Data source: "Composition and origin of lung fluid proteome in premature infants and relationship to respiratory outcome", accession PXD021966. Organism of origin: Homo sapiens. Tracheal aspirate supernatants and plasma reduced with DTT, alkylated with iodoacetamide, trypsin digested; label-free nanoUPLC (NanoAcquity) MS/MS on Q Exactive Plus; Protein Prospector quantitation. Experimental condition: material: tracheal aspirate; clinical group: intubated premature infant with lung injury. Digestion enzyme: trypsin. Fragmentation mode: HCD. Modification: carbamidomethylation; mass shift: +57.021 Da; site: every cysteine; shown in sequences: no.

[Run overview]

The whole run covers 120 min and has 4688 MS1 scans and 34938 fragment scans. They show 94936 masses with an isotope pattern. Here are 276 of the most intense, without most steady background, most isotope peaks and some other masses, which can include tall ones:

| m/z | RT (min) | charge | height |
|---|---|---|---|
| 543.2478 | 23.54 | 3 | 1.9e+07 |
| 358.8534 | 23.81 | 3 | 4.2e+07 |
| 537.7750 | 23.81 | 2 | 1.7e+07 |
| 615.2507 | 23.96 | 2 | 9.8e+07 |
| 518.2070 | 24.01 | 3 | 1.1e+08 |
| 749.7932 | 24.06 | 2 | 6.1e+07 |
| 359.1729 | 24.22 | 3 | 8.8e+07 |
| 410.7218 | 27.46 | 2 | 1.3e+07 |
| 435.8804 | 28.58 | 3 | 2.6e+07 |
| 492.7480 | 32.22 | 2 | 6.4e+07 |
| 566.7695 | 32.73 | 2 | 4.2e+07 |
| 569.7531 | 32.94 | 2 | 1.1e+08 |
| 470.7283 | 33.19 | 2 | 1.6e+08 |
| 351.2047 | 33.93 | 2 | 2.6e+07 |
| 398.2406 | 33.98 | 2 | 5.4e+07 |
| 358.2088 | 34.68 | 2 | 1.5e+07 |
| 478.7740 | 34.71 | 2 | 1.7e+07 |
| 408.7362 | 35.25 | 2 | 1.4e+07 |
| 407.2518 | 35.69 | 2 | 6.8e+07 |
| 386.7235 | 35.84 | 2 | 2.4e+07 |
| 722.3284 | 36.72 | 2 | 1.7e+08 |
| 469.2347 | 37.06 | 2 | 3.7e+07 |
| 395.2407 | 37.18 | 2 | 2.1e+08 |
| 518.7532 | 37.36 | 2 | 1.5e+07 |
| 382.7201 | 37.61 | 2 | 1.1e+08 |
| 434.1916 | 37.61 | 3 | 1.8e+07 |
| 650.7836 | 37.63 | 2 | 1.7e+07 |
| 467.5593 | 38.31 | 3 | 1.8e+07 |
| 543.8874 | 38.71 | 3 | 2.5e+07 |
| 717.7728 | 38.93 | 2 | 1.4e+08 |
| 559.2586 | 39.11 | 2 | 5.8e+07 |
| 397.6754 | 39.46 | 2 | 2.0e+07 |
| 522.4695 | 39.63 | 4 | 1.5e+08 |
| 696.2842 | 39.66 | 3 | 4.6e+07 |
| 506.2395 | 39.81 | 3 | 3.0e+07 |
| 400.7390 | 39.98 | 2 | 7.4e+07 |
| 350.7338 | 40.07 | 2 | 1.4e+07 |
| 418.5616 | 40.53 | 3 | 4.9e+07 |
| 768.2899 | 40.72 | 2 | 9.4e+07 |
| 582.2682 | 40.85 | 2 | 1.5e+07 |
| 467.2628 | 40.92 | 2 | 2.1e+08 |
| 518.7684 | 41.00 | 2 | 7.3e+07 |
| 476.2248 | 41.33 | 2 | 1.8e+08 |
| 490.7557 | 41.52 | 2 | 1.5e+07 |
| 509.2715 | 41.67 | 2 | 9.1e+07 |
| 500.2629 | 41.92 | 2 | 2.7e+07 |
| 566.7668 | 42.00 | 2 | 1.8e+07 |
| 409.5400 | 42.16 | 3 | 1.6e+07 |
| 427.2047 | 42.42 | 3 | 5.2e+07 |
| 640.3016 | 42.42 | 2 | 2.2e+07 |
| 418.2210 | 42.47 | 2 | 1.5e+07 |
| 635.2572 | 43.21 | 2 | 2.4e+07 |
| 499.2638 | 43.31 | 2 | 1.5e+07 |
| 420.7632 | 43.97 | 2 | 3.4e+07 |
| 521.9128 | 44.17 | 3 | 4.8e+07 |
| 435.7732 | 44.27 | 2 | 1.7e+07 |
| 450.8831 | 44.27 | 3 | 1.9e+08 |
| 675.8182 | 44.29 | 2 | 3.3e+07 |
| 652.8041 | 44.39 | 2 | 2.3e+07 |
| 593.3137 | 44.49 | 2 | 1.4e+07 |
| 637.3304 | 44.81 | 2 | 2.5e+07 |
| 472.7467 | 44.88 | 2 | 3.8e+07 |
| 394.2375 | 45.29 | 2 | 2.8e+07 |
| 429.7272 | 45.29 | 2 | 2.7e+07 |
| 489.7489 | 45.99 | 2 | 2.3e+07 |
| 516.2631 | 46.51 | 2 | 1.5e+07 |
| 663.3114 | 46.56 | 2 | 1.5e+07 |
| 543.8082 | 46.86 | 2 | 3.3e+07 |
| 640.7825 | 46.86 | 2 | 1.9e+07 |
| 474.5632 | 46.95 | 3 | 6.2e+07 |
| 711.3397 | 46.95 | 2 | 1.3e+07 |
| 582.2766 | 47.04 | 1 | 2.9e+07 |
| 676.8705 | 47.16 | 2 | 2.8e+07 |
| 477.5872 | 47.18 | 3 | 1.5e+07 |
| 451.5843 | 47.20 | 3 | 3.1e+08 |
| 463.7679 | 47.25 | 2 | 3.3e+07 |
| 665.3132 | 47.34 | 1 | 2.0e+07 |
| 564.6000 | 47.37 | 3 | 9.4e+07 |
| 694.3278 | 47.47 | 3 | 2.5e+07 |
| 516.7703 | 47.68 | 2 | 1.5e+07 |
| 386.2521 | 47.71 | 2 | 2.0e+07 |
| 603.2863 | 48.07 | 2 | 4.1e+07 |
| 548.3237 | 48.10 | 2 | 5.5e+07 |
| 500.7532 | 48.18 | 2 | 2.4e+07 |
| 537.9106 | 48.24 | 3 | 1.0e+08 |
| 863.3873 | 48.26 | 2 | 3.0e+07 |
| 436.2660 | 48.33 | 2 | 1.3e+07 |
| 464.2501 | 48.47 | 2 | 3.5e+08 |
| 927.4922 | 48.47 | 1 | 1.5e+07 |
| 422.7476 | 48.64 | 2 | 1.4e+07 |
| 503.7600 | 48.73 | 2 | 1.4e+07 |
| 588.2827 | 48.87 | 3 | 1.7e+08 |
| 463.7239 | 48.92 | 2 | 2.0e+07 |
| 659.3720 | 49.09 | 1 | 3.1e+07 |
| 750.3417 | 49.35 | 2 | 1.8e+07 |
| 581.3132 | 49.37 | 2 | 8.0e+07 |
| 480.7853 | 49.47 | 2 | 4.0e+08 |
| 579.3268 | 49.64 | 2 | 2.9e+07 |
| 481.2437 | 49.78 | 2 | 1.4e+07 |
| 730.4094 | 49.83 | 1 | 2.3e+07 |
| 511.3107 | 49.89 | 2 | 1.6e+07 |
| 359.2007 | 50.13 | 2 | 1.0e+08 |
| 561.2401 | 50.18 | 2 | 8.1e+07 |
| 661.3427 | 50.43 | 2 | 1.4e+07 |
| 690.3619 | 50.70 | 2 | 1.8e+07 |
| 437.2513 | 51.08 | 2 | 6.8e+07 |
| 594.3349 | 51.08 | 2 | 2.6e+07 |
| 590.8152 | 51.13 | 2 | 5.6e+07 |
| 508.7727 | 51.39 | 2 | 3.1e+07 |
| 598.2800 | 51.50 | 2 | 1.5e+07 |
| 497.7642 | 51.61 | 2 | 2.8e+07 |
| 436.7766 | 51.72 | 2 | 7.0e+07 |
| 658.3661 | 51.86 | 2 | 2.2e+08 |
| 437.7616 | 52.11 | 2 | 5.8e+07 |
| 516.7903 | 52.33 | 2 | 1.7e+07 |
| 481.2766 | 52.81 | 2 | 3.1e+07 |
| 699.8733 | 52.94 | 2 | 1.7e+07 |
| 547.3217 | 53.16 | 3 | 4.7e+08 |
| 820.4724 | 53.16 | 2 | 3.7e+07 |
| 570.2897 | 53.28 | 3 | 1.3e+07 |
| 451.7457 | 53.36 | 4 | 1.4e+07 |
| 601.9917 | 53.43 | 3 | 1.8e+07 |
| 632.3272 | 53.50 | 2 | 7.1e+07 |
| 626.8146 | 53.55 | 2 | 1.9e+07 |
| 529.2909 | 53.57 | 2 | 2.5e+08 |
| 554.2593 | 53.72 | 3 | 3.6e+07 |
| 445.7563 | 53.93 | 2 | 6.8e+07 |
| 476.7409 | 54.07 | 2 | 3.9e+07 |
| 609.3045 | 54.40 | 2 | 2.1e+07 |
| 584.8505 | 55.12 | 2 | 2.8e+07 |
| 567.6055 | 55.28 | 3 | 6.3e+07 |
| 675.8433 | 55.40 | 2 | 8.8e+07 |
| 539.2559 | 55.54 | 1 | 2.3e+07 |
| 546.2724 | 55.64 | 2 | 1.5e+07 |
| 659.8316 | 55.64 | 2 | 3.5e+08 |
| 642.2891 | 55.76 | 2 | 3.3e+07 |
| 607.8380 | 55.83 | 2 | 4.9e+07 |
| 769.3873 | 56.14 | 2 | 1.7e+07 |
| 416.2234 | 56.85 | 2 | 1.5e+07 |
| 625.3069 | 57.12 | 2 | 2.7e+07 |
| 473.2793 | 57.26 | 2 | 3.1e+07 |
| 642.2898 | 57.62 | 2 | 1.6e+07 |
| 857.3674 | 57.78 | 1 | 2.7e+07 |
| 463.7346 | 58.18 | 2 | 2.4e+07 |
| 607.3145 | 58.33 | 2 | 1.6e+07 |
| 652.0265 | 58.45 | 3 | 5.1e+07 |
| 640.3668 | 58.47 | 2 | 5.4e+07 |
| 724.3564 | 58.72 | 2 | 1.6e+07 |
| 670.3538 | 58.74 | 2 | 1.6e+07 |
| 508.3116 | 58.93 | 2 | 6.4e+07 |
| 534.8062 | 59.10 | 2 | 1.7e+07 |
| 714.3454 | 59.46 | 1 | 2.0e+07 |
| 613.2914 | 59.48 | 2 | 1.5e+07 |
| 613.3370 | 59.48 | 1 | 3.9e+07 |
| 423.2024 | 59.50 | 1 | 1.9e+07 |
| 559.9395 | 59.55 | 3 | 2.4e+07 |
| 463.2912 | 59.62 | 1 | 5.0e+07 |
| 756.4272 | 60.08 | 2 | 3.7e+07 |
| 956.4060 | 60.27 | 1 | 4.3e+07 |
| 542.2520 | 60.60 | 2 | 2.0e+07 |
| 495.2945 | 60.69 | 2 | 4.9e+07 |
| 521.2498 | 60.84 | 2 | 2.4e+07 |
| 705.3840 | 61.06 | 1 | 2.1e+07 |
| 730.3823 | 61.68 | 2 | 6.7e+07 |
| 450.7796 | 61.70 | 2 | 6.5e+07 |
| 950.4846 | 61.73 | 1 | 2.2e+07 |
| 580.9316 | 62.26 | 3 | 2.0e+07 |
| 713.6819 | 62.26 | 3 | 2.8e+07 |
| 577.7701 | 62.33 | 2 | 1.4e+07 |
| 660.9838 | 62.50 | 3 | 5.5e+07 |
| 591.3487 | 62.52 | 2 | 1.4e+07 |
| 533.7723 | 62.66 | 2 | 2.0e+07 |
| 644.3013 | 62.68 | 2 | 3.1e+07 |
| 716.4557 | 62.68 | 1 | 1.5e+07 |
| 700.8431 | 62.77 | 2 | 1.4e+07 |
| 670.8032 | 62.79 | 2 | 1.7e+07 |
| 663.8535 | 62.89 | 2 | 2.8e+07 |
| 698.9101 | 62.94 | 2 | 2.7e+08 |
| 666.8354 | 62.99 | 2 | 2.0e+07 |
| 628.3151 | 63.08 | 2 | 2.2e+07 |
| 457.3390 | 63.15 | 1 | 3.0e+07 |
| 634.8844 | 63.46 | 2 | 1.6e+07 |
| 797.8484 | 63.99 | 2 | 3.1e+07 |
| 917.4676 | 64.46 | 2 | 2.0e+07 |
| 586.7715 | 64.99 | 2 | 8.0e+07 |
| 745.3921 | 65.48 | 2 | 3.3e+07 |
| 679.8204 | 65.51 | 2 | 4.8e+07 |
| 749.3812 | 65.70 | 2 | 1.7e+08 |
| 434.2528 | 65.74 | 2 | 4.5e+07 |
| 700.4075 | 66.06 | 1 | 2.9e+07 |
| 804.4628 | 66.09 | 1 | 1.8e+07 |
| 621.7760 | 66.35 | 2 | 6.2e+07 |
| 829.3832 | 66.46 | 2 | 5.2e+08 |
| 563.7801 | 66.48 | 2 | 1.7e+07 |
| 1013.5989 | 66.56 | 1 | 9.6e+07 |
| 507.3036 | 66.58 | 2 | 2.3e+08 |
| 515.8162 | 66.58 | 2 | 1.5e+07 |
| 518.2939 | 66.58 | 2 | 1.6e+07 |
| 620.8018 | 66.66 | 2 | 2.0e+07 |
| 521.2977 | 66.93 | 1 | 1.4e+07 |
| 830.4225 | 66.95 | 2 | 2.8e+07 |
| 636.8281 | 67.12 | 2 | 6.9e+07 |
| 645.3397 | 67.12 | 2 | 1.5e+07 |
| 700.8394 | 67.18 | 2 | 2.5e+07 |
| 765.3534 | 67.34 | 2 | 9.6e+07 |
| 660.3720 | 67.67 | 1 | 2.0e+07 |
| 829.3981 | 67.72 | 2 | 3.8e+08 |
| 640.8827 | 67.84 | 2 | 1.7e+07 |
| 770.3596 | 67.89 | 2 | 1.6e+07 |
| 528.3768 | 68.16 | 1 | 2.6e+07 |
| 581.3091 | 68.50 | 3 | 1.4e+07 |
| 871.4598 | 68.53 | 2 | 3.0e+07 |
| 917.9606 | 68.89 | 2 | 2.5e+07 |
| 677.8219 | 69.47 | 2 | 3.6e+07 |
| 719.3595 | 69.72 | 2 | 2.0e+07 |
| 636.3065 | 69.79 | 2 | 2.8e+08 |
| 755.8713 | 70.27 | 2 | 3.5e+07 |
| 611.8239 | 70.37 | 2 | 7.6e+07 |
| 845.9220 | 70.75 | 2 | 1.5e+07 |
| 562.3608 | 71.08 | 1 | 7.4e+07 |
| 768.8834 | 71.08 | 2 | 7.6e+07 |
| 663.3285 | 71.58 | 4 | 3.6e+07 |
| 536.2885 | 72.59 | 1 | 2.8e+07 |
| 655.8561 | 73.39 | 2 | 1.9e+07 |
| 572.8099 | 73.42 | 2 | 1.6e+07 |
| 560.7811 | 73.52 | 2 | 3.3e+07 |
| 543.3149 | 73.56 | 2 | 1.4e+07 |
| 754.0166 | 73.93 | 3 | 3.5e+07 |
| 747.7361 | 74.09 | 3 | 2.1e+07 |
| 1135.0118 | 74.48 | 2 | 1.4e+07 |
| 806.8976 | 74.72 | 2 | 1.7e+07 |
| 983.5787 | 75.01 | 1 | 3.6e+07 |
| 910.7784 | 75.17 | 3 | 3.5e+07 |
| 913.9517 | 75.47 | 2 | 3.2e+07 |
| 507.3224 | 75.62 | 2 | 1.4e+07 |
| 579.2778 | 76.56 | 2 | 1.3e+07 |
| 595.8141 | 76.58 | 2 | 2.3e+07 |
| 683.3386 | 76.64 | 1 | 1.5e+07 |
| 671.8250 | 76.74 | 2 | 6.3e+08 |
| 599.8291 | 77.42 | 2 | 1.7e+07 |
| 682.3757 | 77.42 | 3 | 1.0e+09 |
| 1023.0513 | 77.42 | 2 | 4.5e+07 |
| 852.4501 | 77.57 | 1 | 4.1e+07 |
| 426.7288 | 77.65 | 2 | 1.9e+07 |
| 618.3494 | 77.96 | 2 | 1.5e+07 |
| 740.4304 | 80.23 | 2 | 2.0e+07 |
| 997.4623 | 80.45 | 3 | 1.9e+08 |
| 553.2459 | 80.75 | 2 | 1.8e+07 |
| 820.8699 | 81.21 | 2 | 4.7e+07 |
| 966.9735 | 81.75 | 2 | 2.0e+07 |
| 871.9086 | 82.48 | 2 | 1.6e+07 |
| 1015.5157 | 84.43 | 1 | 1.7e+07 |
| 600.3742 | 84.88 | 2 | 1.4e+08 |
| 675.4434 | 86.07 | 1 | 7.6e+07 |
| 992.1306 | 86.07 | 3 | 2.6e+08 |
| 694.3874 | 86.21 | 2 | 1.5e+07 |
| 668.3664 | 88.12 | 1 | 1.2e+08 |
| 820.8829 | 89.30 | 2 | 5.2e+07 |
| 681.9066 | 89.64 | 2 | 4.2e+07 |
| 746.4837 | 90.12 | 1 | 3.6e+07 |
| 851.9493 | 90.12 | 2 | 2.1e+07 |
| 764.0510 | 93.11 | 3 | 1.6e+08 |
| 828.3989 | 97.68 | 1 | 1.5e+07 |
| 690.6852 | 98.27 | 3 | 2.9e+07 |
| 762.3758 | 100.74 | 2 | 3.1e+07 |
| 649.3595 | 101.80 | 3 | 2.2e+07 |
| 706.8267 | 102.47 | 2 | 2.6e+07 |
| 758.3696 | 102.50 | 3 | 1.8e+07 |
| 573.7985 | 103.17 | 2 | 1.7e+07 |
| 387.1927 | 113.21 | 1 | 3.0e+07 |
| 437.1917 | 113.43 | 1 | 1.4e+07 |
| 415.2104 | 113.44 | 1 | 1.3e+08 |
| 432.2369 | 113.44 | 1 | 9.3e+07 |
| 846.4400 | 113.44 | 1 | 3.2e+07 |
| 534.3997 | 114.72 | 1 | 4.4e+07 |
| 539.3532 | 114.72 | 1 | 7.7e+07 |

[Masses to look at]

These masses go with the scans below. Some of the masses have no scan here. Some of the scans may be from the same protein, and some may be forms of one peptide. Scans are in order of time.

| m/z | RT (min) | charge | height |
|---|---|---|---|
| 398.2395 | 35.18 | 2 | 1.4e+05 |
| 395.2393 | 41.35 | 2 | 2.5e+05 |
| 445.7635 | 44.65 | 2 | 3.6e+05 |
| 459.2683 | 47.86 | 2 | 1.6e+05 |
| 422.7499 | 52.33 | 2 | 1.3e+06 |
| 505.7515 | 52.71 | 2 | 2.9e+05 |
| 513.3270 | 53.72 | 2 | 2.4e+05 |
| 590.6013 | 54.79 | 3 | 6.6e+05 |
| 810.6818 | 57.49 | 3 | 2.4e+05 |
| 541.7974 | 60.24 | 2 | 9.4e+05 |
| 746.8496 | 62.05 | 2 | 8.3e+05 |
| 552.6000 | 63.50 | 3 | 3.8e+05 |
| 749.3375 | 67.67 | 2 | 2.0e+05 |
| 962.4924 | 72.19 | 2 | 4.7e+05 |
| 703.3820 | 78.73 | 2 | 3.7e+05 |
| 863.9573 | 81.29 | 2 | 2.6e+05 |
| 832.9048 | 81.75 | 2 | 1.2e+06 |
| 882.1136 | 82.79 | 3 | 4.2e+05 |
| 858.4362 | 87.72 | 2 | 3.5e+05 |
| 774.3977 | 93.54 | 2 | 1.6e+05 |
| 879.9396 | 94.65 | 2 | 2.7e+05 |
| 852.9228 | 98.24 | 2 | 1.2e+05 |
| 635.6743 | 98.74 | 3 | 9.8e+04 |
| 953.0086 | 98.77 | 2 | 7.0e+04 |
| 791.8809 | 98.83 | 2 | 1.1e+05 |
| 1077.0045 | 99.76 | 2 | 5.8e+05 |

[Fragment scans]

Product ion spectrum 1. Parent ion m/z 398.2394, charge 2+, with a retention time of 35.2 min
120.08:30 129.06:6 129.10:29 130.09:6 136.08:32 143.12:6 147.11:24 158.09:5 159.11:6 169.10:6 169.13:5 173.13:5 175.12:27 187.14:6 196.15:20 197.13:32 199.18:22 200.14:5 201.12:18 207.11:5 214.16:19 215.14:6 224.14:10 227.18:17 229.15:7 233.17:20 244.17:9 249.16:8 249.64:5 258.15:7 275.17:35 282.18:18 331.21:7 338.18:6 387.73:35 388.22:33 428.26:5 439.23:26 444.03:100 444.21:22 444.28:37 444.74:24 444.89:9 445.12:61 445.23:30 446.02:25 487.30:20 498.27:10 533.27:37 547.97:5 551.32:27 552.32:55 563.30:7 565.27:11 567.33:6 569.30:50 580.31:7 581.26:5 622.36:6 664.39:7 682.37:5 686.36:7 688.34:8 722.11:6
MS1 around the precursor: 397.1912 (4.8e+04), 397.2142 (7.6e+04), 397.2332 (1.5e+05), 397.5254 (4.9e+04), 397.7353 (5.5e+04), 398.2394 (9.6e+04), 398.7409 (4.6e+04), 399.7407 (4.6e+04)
Plausible peptides:
- TLHSLPK (confidence 75%)
- LTSHLPK (confidence 5%)
Fragment ions, assuming the first: 129.10 -> y1-H2O, 130.09 -> y1-NH3, 147.11 -> y1, 187.14 -> a2, 197.13 -> b2-H2O, 215.14 -> b2, 244.17 -> y2, 439.23 -> b4, 444.28 -> y4, 552.32 -> b5

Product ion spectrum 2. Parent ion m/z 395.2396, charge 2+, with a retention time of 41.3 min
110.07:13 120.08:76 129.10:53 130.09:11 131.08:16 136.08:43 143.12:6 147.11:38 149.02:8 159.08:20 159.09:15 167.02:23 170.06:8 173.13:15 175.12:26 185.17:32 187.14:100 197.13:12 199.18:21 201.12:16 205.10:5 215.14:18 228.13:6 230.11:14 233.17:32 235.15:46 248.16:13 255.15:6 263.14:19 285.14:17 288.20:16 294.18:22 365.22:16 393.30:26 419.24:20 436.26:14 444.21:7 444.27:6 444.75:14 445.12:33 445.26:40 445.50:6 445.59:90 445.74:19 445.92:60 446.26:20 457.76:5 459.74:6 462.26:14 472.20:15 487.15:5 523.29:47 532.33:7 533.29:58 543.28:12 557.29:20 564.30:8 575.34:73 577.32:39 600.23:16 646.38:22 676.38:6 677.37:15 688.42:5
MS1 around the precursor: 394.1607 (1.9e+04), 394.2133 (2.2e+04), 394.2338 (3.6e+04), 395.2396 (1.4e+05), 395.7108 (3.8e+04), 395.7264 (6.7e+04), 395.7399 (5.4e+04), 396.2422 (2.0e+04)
Plausible peptides:
- TLIDVTK (confidence 80%)
- TLLDVTK (confidence 15%)
Fragment ions, assuming the first: 129.10 -> y1-H2O, 130.09 -> y1-NH3, 147.11 -> y1, 187.14 -> a2, 197.13 -> b2-H2O, 215.14 -> b2, 248.16 -> y2, 462.26 -> y4, 575.34 -> y5, 688.42 -> y6

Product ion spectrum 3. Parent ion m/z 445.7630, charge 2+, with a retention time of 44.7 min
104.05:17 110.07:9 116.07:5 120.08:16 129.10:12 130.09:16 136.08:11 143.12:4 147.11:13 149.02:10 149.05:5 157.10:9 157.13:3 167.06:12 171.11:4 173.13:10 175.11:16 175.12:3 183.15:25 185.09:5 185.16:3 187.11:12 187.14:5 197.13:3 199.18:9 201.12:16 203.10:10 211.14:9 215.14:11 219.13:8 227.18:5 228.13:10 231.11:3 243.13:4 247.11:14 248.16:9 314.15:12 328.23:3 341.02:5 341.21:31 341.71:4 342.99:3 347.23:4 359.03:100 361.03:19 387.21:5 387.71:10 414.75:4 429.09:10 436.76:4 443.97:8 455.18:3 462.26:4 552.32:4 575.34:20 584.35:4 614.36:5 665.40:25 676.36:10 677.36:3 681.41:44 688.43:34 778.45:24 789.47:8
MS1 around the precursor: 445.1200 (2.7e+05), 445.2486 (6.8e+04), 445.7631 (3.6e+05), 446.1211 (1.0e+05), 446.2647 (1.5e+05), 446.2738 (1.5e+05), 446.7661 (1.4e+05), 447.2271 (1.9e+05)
Plausible peptides:
- TTLIDVTK (confidence 80%)
- TTLLDVTK (confidence 15%)
Fragment ions, assuming the first: 129.10 -> y1-H2O, 130.09 -> y1-NH3, 147.11 -> y1, 175.11 -> a2, 185.09 -> b2-H2O, 203.10 -> b2, 248.16 -> y2, 347.23 -> y3, 436.76 -> p-H2O++, 462.26 -> y4, 575.34 -> y5, 688.43 -> y6, 789.47 -> y7

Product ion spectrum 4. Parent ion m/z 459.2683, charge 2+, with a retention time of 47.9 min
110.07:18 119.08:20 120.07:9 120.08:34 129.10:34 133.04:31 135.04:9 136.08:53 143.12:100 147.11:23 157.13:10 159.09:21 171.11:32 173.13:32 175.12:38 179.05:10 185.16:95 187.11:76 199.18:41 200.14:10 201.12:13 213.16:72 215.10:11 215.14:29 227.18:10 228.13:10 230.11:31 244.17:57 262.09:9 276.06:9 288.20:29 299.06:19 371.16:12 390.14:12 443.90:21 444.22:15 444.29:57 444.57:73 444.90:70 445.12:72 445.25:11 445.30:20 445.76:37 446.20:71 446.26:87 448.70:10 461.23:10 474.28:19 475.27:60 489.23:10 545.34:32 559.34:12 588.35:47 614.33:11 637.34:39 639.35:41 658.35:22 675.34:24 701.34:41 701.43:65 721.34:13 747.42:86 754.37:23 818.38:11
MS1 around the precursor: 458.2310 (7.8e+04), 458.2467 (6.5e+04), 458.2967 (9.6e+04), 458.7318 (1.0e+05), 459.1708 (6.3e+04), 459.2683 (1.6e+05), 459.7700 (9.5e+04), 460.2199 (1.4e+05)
Plausible peptides:
- GLSTLGELK (confidence 98%)
Fragment ions: 129.10 -> y1-H2O, 143.12 -> a2, 147.11 -> y1, 171.11 -> b2, 446.26 -> y4, 559.34 -> y5, 658.35 -> b7, 747.42 -> y7

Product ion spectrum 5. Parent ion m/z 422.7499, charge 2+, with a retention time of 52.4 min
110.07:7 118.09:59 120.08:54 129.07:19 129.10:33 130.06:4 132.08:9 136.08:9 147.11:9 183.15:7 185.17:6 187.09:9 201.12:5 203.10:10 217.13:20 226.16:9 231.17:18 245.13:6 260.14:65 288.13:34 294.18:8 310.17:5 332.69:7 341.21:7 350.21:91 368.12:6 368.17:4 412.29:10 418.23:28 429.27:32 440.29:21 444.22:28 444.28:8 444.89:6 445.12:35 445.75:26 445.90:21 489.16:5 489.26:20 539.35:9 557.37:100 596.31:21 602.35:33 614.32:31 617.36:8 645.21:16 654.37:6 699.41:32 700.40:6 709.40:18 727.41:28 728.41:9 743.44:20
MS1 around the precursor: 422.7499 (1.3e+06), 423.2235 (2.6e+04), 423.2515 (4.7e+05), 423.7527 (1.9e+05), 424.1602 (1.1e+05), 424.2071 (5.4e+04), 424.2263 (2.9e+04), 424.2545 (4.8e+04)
Plausible peptides:
- TWKPTLV (confidence 98%)
Fragment ions: 118.09 -> y1, 231.17 -> y2, 260.14 -> a2, 288.13 -> b2, 429.27 -> y4, 440.29 -> KPTL internal, 539.35 -> y5-H2O, 557.37 -> y5, 596.31 -> b5-H2O, 614.32 -> b5, 709.40 -> b6-H2O, 727.41 -> b6, 743.44 -> y6

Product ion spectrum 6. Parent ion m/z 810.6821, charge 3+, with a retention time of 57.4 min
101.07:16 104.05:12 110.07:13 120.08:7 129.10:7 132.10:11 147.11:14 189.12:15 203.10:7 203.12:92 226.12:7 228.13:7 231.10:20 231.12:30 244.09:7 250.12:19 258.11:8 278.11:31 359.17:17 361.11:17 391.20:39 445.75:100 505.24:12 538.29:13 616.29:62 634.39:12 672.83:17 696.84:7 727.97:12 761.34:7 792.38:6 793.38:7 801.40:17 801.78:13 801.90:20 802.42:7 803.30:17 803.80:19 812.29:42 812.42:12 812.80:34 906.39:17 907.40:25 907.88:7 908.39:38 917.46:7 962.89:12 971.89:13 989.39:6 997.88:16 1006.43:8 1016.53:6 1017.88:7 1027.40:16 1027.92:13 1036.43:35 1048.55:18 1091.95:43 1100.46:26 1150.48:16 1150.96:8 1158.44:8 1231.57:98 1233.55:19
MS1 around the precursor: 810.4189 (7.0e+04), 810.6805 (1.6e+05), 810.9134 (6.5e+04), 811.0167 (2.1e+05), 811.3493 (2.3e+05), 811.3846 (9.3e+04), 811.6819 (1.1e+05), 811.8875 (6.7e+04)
Plausible peptides:
- MVQEQCCHSQLEELHCATGI (confidence 75%)
Fragment ions: 101.07 -> immonium Q, 104.05 -> immonium M, 110.07 -> immonium H, 132.10 -> y1, 189.12 -> y2, 203.12 -> a2, 231.12 -> b2, 359.17 -> b3, 907.88 -> y15++, 962.89 -> y16-H2O++, 971.89 -> y16++, 1027.40 -> y17-H2O++, 1027.92 -> y17-NH3++, 1036.43 -> y17++, 1091.95 -> y18-NH3++, 1100.46 -> y18++

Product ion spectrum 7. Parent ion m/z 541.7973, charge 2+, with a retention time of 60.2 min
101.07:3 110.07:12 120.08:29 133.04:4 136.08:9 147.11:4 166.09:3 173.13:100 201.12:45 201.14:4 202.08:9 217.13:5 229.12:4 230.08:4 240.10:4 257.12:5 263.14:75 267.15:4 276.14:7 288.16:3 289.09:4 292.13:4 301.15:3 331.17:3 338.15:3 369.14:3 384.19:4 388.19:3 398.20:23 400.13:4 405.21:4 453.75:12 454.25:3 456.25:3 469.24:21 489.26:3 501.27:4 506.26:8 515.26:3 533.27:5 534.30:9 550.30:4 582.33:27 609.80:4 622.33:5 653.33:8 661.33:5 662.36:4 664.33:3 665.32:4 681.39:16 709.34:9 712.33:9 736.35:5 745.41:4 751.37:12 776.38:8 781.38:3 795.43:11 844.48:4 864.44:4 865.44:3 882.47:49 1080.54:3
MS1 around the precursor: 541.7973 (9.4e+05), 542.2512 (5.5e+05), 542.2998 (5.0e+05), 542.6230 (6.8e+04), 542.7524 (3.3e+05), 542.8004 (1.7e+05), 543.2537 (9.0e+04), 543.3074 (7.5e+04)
Plausible peptides:
- SLSNVIAHEI (confidence 99%)
Fragment ions: 110.07 -> immonium H, 173.13 -> a2, 201.12 -> b2, 202.08 -> SN internal, 288.16 -> b3, 301.15 -> SNV internal, 338.15 -> AHE internal, 384.19 -> b4-H2O, 398.20 -> y3, 469.24 -> y4, 501.27 -> b5, 582.33 -> y5, 681.39 -> y6, 795.43 -> y7, 865.44 -> y8-NH3, 882.47 -> y8

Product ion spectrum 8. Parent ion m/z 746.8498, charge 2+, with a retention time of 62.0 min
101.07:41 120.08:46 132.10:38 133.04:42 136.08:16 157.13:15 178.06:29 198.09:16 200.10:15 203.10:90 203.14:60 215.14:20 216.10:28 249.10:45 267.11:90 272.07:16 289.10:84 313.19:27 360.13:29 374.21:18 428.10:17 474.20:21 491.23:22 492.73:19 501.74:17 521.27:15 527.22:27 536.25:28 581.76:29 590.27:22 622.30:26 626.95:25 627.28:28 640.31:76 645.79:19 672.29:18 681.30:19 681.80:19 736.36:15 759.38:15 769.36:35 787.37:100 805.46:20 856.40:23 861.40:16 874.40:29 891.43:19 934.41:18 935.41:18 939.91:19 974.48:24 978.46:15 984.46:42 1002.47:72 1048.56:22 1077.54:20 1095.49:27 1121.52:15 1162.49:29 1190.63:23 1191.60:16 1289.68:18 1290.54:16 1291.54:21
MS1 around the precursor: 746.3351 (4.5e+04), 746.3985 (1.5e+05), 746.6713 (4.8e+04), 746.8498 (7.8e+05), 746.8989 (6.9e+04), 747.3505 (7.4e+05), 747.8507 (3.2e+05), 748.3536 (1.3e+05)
Plausible peptides:
- EHPYLFSQCQAI (confidence 99%)
Fragment ions: 101.07 -> immonium Q, 120.08 -> immonium F, 132.10 -> y1, 133.04 -> immonium C(cam), 136.08 -> immonium Y, 198.09 -> SQ-H2O internal, 200.10 -> QA internal, 203.14 -> y2, 216.10 -> SQ internal, 249.10 -> b2-H2O, 267.11 -> b2, 289.10 -> QC internal, 313.19 -> y3-H2O, 360.13 -> CQA internal, 374.21 -> PYL internal, 474.20 -> y4-NH3, 491.23 -> y4, 492.73 -> b8-H2O++, 501.74 -> b8++, 527.22 -> b4, 581.76 -> b9++, 622.30 -> b5-H2O, 640.31 -> b5, 645.79 -> b10++, 672.29 -> b11-H2O++, 681.30 -> b11++, 681.80 -> b11++ isotope, 759.38 -> a6, 769.36 -> b6-H2O, 787.37 -> b6, 856.40 -> b7-H2O, 874.40 -> b7, 984.46 -> b8-H2O, 1002.47 -> b8, 1162.49 -> b9

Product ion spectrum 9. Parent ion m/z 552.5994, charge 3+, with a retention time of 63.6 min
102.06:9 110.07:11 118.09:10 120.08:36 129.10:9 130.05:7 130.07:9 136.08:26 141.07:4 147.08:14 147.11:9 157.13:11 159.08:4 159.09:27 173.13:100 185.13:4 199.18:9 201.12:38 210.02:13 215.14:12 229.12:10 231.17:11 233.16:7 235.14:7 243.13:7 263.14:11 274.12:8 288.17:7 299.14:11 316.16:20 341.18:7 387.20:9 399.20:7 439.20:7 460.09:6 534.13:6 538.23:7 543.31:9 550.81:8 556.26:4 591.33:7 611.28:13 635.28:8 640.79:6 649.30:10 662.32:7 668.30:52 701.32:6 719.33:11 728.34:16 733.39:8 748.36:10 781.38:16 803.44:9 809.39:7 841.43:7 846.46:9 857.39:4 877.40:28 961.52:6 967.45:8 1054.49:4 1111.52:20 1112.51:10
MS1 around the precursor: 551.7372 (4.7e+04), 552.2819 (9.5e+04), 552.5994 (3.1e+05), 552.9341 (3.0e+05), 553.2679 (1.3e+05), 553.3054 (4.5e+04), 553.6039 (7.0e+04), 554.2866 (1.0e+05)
Plausible peptides:
- SLGTWGSWIGPDHDK (confidence 99%)
Fragment ions: 110.07 -> immonium H, 129.10 -> y1-H2O, 147.11 -> y1, 159.09 -> immonium W, 173.13 -> a2, 201.12 -> b2, 341.18 -> b4-H2O, 387.20 -> SWI internal, 399.20 -> y3, 556.26 -> y10++, 611.28 -> y5, 640.79 -> y11-NH3++, 649.30 -> y11++, 668.30 -> y6, 719.33 -> y13-H2O++, 728.34 -> y13++, 781.38 -> y7, 857.39 -> b8-H2O, 967.45 -> y8, 1054.49 -> y9, 1111.52 -> y10

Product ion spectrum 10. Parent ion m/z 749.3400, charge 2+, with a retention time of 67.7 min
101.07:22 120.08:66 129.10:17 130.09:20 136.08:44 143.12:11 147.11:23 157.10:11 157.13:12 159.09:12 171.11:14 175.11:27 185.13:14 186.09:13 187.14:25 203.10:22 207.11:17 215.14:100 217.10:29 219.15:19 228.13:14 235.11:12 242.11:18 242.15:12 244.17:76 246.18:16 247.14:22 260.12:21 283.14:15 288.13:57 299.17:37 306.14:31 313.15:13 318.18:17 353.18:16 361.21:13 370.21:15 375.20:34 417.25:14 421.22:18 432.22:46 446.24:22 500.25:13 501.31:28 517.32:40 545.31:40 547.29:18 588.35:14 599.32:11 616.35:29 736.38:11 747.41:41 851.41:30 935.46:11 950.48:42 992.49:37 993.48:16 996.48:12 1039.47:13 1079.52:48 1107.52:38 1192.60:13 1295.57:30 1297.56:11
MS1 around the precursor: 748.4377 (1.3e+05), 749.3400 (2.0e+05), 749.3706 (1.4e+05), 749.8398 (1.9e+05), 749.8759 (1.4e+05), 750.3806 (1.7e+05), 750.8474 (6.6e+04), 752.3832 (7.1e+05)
Plausible peptides:
- TTGMDGGMSIWDVK (confidence 99%)
Fragment ions: 129.10 -> y1-H2O, 130.09 -> y1-NH3, 147.11 -> y1, 159.09 -> immonium W, 175.11 -> a2, 203.10 -> b2, 242.11 -> b3-H2O, 246.18 -> y2, 260.12 -> b3, 361.21 -> y3, 547.29 -> y4, 747.41 -> y6, 935.46 -> y8, 992.49 -> y9, 1107.52 -> y10, 1295.57 -> y12

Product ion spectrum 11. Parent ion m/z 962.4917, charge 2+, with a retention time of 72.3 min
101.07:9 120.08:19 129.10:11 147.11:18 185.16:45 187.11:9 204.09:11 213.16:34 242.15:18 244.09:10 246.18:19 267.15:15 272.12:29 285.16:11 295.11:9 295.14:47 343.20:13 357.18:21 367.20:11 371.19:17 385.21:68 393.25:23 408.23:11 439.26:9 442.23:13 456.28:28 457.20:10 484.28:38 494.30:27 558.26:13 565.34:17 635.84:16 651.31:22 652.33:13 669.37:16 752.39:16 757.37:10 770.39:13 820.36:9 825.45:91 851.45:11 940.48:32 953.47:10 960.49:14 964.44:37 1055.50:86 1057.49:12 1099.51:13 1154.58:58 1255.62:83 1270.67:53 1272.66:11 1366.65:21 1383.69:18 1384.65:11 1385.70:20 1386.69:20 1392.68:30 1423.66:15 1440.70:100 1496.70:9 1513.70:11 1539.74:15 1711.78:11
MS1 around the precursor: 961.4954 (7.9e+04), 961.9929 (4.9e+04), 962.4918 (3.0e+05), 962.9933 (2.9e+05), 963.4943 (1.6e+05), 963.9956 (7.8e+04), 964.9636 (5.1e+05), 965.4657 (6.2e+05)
Plausible peptides:
- LVGDVGQTVDDPYATFVK (confidence 99%)
Fragment ions: 101.07 -> immonium Q, 120.08 -> immonium F, 129.10 -> y1-H2O, 147.11 -> y1, 185.16 -> a2, 213.16 -> b2, 246.18 -> y2, 272.12 -> VGD internal, 285.16 -> VGQ internal, 367.20 -> b4-H2O, 371.19 -> VGDV internal, 385.21 -> b4, 393.25 -> y3, 456.28 -> a5, 484.28 -> b5, 494.30 -> y4, 565.34 -> y5, 652.33 -> b7-NH3, 752.39 -> b8-H2O, 825.45 -> y7, 940.48 -> y8, 1055.50 -> y9, 1154.58 -> y10, 1255.62 -> y11, 1366.65 -> y12-NH3, 1383.69 -> y12, 1423.66 -> y13-NH3, 1440.70 -> y13, 1513.70 -> b15-H2O

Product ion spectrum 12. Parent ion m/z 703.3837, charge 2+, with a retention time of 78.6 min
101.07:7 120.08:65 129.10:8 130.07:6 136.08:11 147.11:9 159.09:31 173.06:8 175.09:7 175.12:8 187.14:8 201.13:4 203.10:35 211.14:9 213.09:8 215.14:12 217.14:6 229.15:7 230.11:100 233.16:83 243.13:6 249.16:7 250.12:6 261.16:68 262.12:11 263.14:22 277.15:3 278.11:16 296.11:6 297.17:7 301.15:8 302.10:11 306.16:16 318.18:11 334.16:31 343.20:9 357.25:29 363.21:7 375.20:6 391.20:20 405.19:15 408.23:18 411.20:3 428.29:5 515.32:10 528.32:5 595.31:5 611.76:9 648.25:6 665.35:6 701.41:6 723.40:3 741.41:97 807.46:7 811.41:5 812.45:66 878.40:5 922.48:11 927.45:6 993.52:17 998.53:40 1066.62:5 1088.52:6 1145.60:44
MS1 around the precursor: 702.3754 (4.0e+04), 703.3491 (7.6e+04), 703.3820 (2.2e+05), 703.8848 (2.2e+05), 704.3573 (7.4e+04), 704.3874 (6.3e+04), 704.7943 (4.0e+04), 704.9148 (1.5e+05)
Plausible peptides:
- FIFWAPESAPLK (confidence 99%)
Fragment ions: 120.08 -> immonium F, 129.10 -> y1-H2O, 147.11 -> y1, 159.09 -> immonium W, 211.14 -> PL internal, 233.16 -> a2, 261.16 -> b2, 306.16 -> FW-CO internal, 334.16 -> FW internal, 357.25 -> y3, 405.19 -> FWA internal, 408.23 -> b3, 428.29 -> y4, 515.32 -> y5, 595.31 -> PESAPL internal, 665.35 -> b5, 723.40 -> y7-H2O, 741.41 -> y7, 812.45 -> y8, 998.53 -> y9, 1145.60 -> y10

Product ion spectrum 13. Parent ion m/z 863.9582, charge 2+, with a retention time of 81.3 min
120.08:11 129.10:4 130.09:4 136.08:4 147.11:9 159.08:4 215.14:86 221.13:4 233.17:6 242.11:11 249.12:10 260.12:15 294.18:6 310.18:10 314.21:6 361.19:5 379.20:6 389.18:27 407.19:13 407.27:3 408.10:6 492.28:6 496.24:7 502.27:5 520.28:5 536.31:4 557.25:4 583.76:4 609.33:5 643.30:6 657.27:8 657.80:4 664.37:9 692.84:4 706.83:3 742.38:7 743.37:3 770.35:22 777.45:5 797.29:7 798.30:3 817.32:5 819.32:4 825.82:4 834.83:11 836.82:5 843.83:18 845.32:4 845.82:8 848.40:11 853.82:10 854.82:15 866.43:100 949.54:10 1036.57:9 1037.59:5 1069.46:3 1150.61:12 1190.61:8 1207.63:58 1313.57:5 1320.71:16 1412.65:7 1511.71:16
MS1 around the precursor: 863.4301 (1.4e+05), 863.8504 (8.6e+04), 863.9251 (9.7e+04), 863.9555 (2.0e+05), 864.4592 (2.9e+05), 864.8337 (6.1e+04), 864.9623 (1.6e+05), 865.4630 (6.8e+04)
Plausible peptides:
- SATFIGNSTAIQELFK (confidence 99%)
Fragment ions: 120.08 -> immonium F, 129.10 -> y1-H2O, 130.09 -> y1-NH3, 147.11 -> y1, 159.08 -> b2, 242.11 -> b3-H2O, 260.12 -> b3, 294.18 -> y2, 379.20 -> a4, 389.18 -> b4-H2O, 407.19 -> b4, 407.27 -> y3, 492.28 -> a5, 502.27 -> b5-H2O, 520.28 -> b5, 536.31 -> y4, 664.37 -> y5, 777.45 -> y6, 949.54 -> y8, 1036.57 -> y9, 1150.61 -> y10, 1190.61 -> y11-NH3, 1207.63 -> y11, 1320.71 -> y12

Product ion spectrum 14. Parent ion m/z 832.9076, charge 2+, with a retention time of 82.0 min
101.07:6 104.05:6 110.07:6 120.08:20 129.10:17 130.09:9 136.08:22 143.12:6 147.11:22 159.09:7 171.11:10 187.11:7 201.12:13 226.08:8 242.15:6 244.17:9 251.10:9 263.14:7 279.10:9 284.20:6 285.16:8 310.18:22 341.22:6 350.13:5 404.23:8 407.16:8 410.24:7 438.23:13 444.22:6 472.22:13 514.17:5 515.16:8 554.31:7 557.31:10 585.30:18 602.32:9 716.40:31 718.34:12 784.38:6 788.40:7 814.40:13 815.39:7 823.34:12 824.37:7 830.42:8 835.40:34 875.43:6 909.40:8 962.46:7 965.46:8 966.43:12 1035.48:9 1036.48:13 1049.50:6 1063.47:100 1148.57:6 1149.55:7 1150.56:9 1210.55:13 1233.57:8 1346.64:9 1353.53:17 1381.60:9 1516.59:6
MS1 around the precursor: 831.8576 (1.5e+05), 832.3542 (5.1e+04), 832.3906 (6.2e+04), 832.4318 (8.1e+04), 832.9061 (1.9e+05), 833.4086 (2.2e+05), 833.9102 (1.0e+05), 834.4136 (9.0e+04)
Plausible peptides:
- GLLGNFPGPFEEEMK (confidence 99%)
Fragment ions: 104.05 -> immonium M, 120.08 -> immonium F, 129.10 -> y1-H2O, 130.09 -> y1-NH3, 143.12 -> a2, 147.11 -> y1, 171.11 -> b2, 284.20 -> b3, 285.16 -> LGN internal, 341.22 -> b4, 438.23 -> b5-NH3, 585.30 -> b6-NH3, 602.32 -> b6, 909.40 -> y7, 966.43 -> y8, 1063.47 -> y9, 1210.55 -> y10, 1381.60 -> y12

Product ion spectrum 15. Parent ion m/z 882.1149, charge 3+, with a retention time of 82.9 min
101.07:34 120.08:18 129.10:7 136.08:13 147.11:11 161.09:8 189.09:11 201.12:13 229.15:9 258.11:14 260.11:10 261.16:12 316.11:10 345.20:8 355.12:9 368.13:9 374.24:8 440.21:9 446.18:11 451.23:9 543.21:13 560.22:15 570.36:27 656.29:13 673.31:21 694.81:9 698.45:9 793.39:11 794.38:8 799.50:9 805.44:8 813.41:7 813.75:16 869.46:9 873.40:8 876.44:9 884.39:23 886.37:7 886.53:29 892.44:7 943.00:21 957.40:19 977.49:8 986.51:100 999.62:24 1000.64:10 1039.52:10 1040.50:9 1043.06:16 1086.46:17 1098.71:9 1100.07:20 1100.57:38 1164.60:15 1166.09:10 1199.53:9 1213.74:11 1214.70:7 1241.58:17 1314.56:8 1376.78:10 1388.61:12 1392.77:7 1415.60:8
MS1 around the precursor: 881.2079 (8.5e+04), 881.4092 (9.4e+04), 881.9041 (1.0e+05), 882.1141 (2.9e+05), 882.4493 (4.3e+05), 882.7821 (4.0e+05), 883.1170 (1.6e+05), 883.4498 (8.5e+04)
Plausible peptides:
- TSQENISFETMYDVLSTKPVLNK (confidence 99%)
Fragment ions: 101.07 -> immonium Q, 120.08 -> immonium F, 129.10 -> y1-H2O, 136.08 -> immonium Y, 147.11 -> y1, 161.09 -> a2, 189.09 -> b2, 201.12 -> IS internal, 258.11 -> QE internal, 261.16 -> y2, 374.24 -> y3, 446.18 -> b4, 543.21 -> b5-NH3, 560.22 -> b5, 570.36 -> y5, 656.29 -> b6-NH3, 673.31 -> b6, 698.45 -> y6, 799.50 -> y7, 869.46 -> y15++, 876.44 -> p-NH3+++, 886.53 -> y8, 943.00 -> y16++, 977.49 -> y17-H2O++, 986.51 -> y17++, 999.62 -> y9, 1043.06 -> y18++, 1098.71 -> y10, 1100.07 -> y19++, 1100.57 -> y19++ isotope, 1164.60 -> y20++, 1213.74 -> y11, 1376.78 -> y12

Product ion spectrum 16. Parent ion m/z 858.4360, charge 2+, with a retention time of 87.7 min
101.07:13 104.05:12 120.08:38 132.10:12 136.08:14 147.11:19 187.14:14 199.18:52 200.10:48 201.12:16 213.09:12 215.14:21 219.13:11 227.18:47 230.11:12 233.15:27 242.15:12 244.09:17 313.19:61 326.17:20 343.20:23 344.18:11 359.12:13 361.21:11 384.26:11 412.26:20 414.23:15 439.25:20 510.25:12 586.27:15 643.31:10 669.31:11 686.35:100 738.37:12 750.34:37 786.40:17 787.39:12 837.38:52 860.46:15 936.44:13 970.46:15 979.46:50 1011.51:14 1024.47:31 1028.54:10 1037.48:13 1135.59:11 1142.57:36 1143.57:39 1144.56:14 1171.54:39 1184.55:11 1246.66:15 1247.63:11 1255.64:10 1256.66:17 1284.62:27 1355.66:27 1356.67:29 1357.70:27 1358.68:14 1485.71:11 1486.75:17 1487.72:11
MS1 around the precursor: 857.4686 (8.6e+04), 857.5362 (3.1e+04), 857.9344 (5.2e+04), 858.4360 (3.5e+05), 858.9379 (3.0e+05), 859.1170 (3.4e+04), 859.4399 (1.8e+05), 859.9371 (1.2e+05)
Plausible peptides:
- DLSSHQLNEFLAQTL (confidence 99%)
Fragment ions: 101.07 -> immonium Q, 120.08 -> immonium F, 132.10 -> y1, 201.12 -> a2, 215.14 -> y2-H2O, 233.15 -> y2, 313.19 -> LAQ internal, 343.20 -> y3-H2O, 344.18 -> y3-NH3, 361.21 -> y3, 414.23 -> y4-H2O, 586.27 -> b10++, 1024.47 -> b9, 1171.54 -> b10, 1284.62 -> b11, 1355.66 -> b12, 1356.67 -> b12 isotope, 1487.72 -> y13

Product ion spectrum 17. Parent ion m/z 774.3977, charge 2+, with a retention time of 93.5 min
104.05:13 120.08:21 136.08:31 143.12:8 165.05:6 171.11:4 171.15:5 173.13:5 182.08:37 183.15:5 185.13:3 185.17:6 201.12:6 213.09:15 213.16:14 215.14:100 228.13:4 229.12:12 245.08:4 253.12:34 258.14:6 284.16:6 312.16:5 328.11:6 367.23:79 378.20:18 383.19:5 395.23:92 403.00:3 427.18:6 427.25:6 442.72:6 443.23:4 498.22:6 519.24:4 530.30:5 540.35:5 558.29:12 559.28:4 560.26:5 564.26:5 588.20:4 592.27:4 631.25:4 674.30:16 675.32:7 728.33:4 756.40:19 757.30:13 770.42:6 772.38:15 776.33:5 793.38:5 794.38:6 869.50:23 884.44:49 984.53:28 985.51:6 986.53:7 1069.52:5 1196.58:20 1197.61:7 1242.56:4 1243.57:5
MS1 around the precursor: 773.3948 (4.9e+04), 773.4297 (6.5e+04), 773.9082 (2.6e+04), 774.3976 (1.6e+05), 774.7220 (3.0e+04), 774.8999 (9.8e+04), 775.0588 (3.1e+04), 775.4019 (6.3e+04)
Plausible peptides:
- LVVDLTDIDPDVAY (confidence 99%)
Fragment ions: 136.08 -> immonium Y, 182.08 -> y1, 185.17 -> a2, 213.16 -> b2, 253.12 -> y2, 312.16 -> PDV internal, 328.11 -> DPD internal, 383.19 -> PDVA internal, 427.18 -> DPDV internal, 427.25 -> b4, 540.35 -> b5, 564.26 -> y5, 756.40 -> b7, 869.50 -> b8, 984.53 -> b9, 1196.58 -> b11

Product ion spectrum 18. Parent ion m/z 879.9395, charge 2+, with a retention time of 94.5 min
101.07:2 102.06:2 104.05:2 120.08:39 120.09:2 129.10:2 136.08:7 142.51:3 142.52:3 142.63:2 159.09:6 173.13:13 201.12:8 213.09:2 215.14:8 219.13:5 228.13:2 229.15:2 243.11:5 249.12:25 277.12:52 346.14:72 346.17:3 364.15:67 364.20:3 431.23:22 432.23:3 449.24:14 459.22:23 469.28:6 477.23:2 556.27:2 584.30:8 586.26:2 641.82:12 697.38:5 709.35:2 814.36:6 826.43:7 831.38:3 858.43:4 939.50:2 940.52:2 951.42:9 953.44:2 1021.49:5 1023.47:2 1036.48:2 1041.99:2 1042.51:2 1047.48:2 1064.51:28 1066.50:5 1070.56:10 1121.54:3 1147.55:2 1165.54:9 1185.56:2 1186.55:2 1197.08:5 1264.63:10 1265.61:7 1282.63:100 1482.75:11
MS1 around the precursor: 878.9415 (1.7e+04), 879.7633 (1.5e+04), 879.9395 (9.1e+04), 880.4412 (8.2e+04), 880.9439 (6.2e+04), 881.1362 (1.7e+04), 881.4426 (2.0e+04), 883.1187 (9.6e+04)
Plausible peptides:
- FESIPDMLELDHLTV (confidence 99%)
Fragment ions: 102.06 -> immonium E, 104.05 -> immonium M, 120.08 -> immonium F, 201.12 -> y2-H2O, 213.09 -> PD internal, 215.14 -> LT internal, 219.13 -> y2, 249.12 -> a2, 277.12 -> b2, 346.14 -> b3-H2O, 364.15 -> b3, 449.24 -> a4, 459.22 -> b4-H2O, 469.28 -> y4, 477.23 -> b4, 556.27 -> b5-H2O, 584.30 -> y5, 586.26 -> PDMLE internal, 641.82 -> y11++, 697.38 -> y6, 826.43 -> y7, 939.50 -> y8, 1070.56 -> y9, 1185.56 -> y10, 1264.63 -> y11-H2O, 1282.63 -> y11, 1482.75 -> y13

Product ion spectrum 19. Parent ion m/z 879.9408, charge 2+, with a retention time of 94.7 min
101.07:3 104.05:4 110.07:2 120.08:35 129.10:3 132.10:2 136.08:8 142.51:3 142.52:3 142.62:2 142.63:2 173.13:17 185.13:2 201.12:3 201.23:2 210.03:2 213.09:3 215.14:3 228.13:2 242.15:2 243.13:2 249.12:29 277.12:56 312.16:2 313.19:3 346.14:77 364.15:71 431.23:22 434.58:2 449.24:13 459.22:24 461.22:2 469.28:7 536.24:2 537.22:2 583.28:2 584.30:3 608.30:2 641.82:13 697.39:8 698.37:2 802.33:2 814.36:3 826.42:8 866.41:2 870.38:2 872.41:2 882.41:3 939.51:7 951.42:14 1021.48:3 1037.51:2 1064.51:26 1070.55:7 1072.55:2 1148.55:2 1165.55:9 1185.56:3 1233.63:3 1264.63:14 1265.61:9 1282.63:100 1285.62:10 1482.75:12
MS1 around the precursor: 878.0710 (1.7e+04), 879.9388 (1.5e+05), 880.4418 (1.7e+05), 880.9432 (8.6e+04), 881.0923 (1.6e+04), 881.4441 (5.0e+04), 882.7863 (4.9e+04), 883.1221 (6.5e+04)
The same precursor as scan 18 and at about the same time. Shared peaks include scan 18's y5, y6, y7, y8, y9, y11, y11++ and y13.
Plausible peptides:
- FESIPDMLELDHLTV (confidence 99%)
Fragment ions: 104.05 -> immonium M, 110.07 -> immonium H, 120.08 -> immonium F, 201.12 -> y2-H2O, 213.09 -> PD internal, 215.14 -> LT internal, 243.13 -> LE internal, 249.12 -> a2, 277.12 -> b2, 346.14 -> b3-H2O, 364.15 -> b3, 459.22 -> b4-H2O, 469.28 -> y4, 584.30 -> y5, 641.82 -> y11++, 697.39 -> y6, 826.42 -> y7, 939.51 -> y8, 1070.55 -> y9, 1264.63 -> y11-H2O, 1282.63 -> y11, 1482.75 -> y13

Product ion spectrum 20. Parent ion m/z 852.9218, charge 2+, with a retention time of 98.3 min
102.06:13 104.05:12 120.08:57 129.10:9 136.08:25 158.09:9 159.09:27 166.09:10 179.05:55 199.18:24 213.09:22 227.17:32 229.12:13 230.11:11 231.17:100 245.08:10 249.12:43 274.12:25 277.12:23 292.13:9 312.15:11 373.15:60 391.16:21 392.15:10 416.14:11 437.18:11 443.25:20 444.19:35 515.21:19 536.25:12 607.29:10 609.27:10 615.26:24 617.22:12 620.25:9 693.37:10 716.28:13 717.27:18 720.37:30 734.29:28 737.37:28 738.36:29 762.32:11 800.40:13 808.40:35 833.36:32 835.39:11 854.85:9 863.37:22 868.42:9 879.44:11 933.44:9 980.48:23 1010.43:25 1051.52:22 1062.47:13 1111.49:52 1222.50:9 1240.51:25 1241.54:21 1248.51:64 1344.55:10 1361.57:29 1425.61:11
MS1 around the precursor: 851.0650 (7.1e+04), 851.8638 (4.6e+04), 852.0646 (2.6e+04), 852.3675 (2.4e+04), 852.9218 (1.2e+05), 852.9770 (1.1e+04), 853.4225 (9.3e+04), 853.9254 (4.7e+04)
Plausible peptides:
- ENFDEVVNDADIILV (confidence 90%)
Fragment ions: 102.06 -> a1, 120.08 -> immonium F, 231.17 -> y2, 373.15 -> b3-H2O, 391.16 -> b3, 416.14 -> NDAD internal, 617.22 -> b5-H2O, 716.28 -> b6-H2O, 717.27 -> b6-NH3, 734.29 -> b6, 833.36 -> b7, 1248.51 -> b11, 1344.55 -> b12-NH3, 1361.57 -> b12

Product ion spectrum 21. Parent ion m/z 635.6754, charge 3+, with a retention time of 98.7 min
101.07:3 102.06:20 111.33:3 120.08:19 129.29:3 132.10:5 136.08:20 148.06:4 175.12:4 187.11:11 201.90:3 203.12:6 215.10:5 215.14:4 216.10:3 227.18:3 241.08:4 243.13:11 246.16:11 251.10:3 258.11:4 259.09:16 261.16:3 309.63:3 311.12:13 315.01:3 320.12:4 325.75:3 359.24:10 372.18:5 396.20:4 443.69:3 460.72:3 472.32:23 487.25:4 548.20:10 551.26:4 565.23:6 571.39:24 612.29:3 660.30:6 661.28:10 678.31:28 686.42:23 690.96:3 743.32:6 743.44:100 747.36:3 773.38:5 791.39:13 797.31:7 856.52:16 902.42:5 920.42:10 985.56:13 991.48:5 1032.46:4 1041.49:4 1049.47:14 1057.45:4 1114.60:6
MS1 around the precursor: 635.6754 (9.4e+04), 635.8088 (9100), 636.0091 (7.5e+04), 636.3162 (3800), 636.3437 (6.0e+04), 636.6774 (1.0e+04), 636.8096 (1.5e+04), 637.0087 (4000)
Plausible peptides:
- QESGYLIEEIGDVLLAR (confidence 99%)
Fragment ions: 101.07 -> a1, 102.06 -> immonium E, 136.08 -> immonium Y, 175.12 -> y1, 187.11 -> DV-CO internal, 215.10 -> DV internal, 215.14 -> IE-CO internal, 227.18 -> LI internal, 241.08 -> b2-NH3, 243.13 -> IE internal, 246.16 -> y2, 258.11 -> b2, 259.09 -> EE internal, 359.24 -> y3, 372.18 -> IEE internal, 472.32 -> y4, 548.20 -> b5-NH3, 565.23 -> b5, 571.39 -> y5, 660.30 -> b6-H2O, 661.28 -> b6-NH3, 678.31 -> b6, 686.42 -> y6, 743.44 -> y7, 773.38 -> b7-H2O, 791.39 -> b7, 856.52 -> y8, 902.42 -> b8-H2O, 920.42 -> b8, 985.56 -> y9, 1032.46 -> b9-NH3, 1049.47 -> b9, 1114.60 -> y10

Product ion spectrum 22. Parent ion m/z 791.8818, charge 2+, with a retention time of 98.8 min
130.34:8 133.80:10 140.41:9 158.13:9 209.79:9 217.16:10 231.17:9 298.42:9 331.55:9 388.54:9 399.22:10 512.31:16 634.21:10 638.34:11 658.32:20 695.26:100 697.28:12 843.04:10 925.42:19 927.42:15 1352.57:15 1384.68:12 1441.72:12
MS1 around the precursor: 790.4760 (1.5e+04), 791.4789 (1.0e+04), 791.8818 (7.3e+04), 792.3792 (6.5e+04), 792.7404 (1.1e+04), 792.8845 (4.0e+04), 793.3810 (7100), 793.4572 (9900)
Plausible peptides:
- ILGDMQPGDYFDLV (confidence 80%)
Fragment ions: 231.17 -> y2, 399.22 -> b4, 658.32 -> b6, 695.26 -> PGDYFD internal, 925.42 -> y8, 927.42 -> b9, 1352.57 -> b12

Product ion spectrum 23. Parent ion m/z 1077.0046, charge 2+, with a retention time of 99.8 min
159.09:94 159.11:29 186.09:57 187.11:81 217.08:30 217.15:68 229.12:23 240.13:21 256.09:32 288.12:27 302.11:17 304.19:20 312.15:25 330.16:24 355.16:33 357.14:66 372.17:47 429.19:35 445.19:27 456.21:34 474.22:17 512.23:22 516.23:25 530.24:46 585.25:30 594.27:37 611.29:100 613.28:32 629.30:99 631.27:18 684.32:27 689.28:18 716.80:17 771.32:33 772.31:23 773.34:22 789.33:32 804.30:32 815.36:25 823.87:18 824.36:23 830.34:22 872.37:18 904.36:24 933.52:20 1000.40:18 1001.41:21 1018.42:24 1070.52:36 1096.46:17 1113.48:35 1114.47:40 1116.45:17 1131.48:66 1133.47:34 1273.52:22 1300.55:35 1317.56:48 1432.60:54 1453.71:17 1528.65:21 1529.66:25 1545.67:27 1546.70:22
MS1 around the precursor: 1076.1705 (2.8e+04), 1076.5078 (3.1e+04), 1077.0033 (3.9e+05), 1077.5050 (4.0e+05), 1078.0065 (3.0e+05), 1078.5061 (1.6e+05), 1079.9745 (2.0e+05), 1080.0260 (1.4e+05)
Plausible peptides: no confident match

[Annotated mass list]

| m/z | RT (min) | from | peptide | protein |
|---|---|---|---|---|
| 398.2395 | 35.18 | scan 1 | TLHSLPK (uncertain) | ARHGEF1, if the peptide is right |
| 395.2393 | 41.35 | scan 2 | TLIDVTK (I or L uncertain) | ASAH1 (or a close relative) |
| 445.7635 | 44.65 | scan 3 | TTLIDVTK (I or L uncertain) | ASAH1 (or a close relative) |
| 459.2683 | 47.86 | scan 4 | GLSTLGELK | TPD52L2 |
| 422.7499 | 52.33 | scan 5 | TWKPTLV | ARPC1B |
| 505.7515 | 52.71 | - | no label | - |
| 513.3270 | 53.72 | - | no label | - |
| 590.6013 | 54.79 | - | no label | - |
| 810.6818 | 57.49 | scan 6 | MVQEQCCHSQLEELHCATGI (uncertain) | FBLN1, if the peptide is right |
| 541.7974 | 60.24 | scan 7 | SLSNVIAHEI | LTA4H |
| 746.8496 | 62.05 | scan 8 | EHPYLFSQCQAI | LTA4H |
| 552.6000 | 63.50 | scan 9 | SLGTWGSWIGPDHDK | PRKCSH |
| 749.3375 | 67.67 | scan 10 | TTGMDGGMSIWDVK | ARPC1B |
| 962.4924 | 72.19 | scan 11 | LVGDVGQTVDDPYATFVK | CFL1 |
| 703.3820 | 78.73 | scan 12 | FIFWAPESAPLK | CFL1 (or a close relative) |
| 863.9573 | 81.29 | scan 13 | SATFIGNSTAIQELFK | TUBB4B (or a close relative) |
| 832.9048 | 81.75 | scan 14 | GLLGNFPGPFEEEMK | ASAH1 |
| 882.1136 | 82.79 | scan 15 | TSQENISFETMYDVLSTKPVLNK | ASAH1 |
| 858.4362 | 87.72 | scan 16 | DLSSHQLNEFLAQTL | LTA4H |
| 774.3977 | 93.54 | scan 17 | LVVDLTDIDPDVAY | LTA4H |
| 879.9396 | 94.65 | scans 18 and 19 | FESIPDMLELDHLTV | UGP2 |
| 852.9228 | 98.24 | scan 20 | ENFDEVVNDADIILV | PDIA4 |
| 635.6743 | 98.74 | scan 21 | QESGYLIEEIGDVLLAR | ARHGEF1 |
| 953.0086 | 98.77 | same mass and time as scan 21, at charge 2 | QESGYLIEEIGDVLLAR | ARHGEF1 |
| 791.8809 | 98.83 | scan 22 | ILGDMQPGDYFDLV (uncertain) | ITIH1, if the peptide is right |
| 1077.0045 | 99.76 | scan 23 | no label | - |

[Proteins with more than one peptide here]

- Scans 2, 3, 14 and 15: 4 peptides of Acid ceramidase (ASAH1, Q13510). These scans cover residues 103-117, 344-366 and 371-378 of its 395 residues. 2 of the peptides could also come from a close relative.
- Scans 5 and 10: 2 peptides of Actin-related protein 2/3 complex subunit 1B (ARPC1B, O15143). These scans cover residues 85-91 and 347-360 of its 372 residues.
- Scans 7, 8, 16 and 17: 4 peptides of Leukotriene A-4 hydrolase (LTA4H, P09960). These scans cover residues 128-139, 289-298, 366-379 and 494-508 of its 611 residues.
- Scans 11 and 12: 2 peptides of Cofilin-1 (CFL1, P23528). These scans cover residues 56-73 and 101-112 of its 166 residues. 1 of the peptides could also come from a close relative.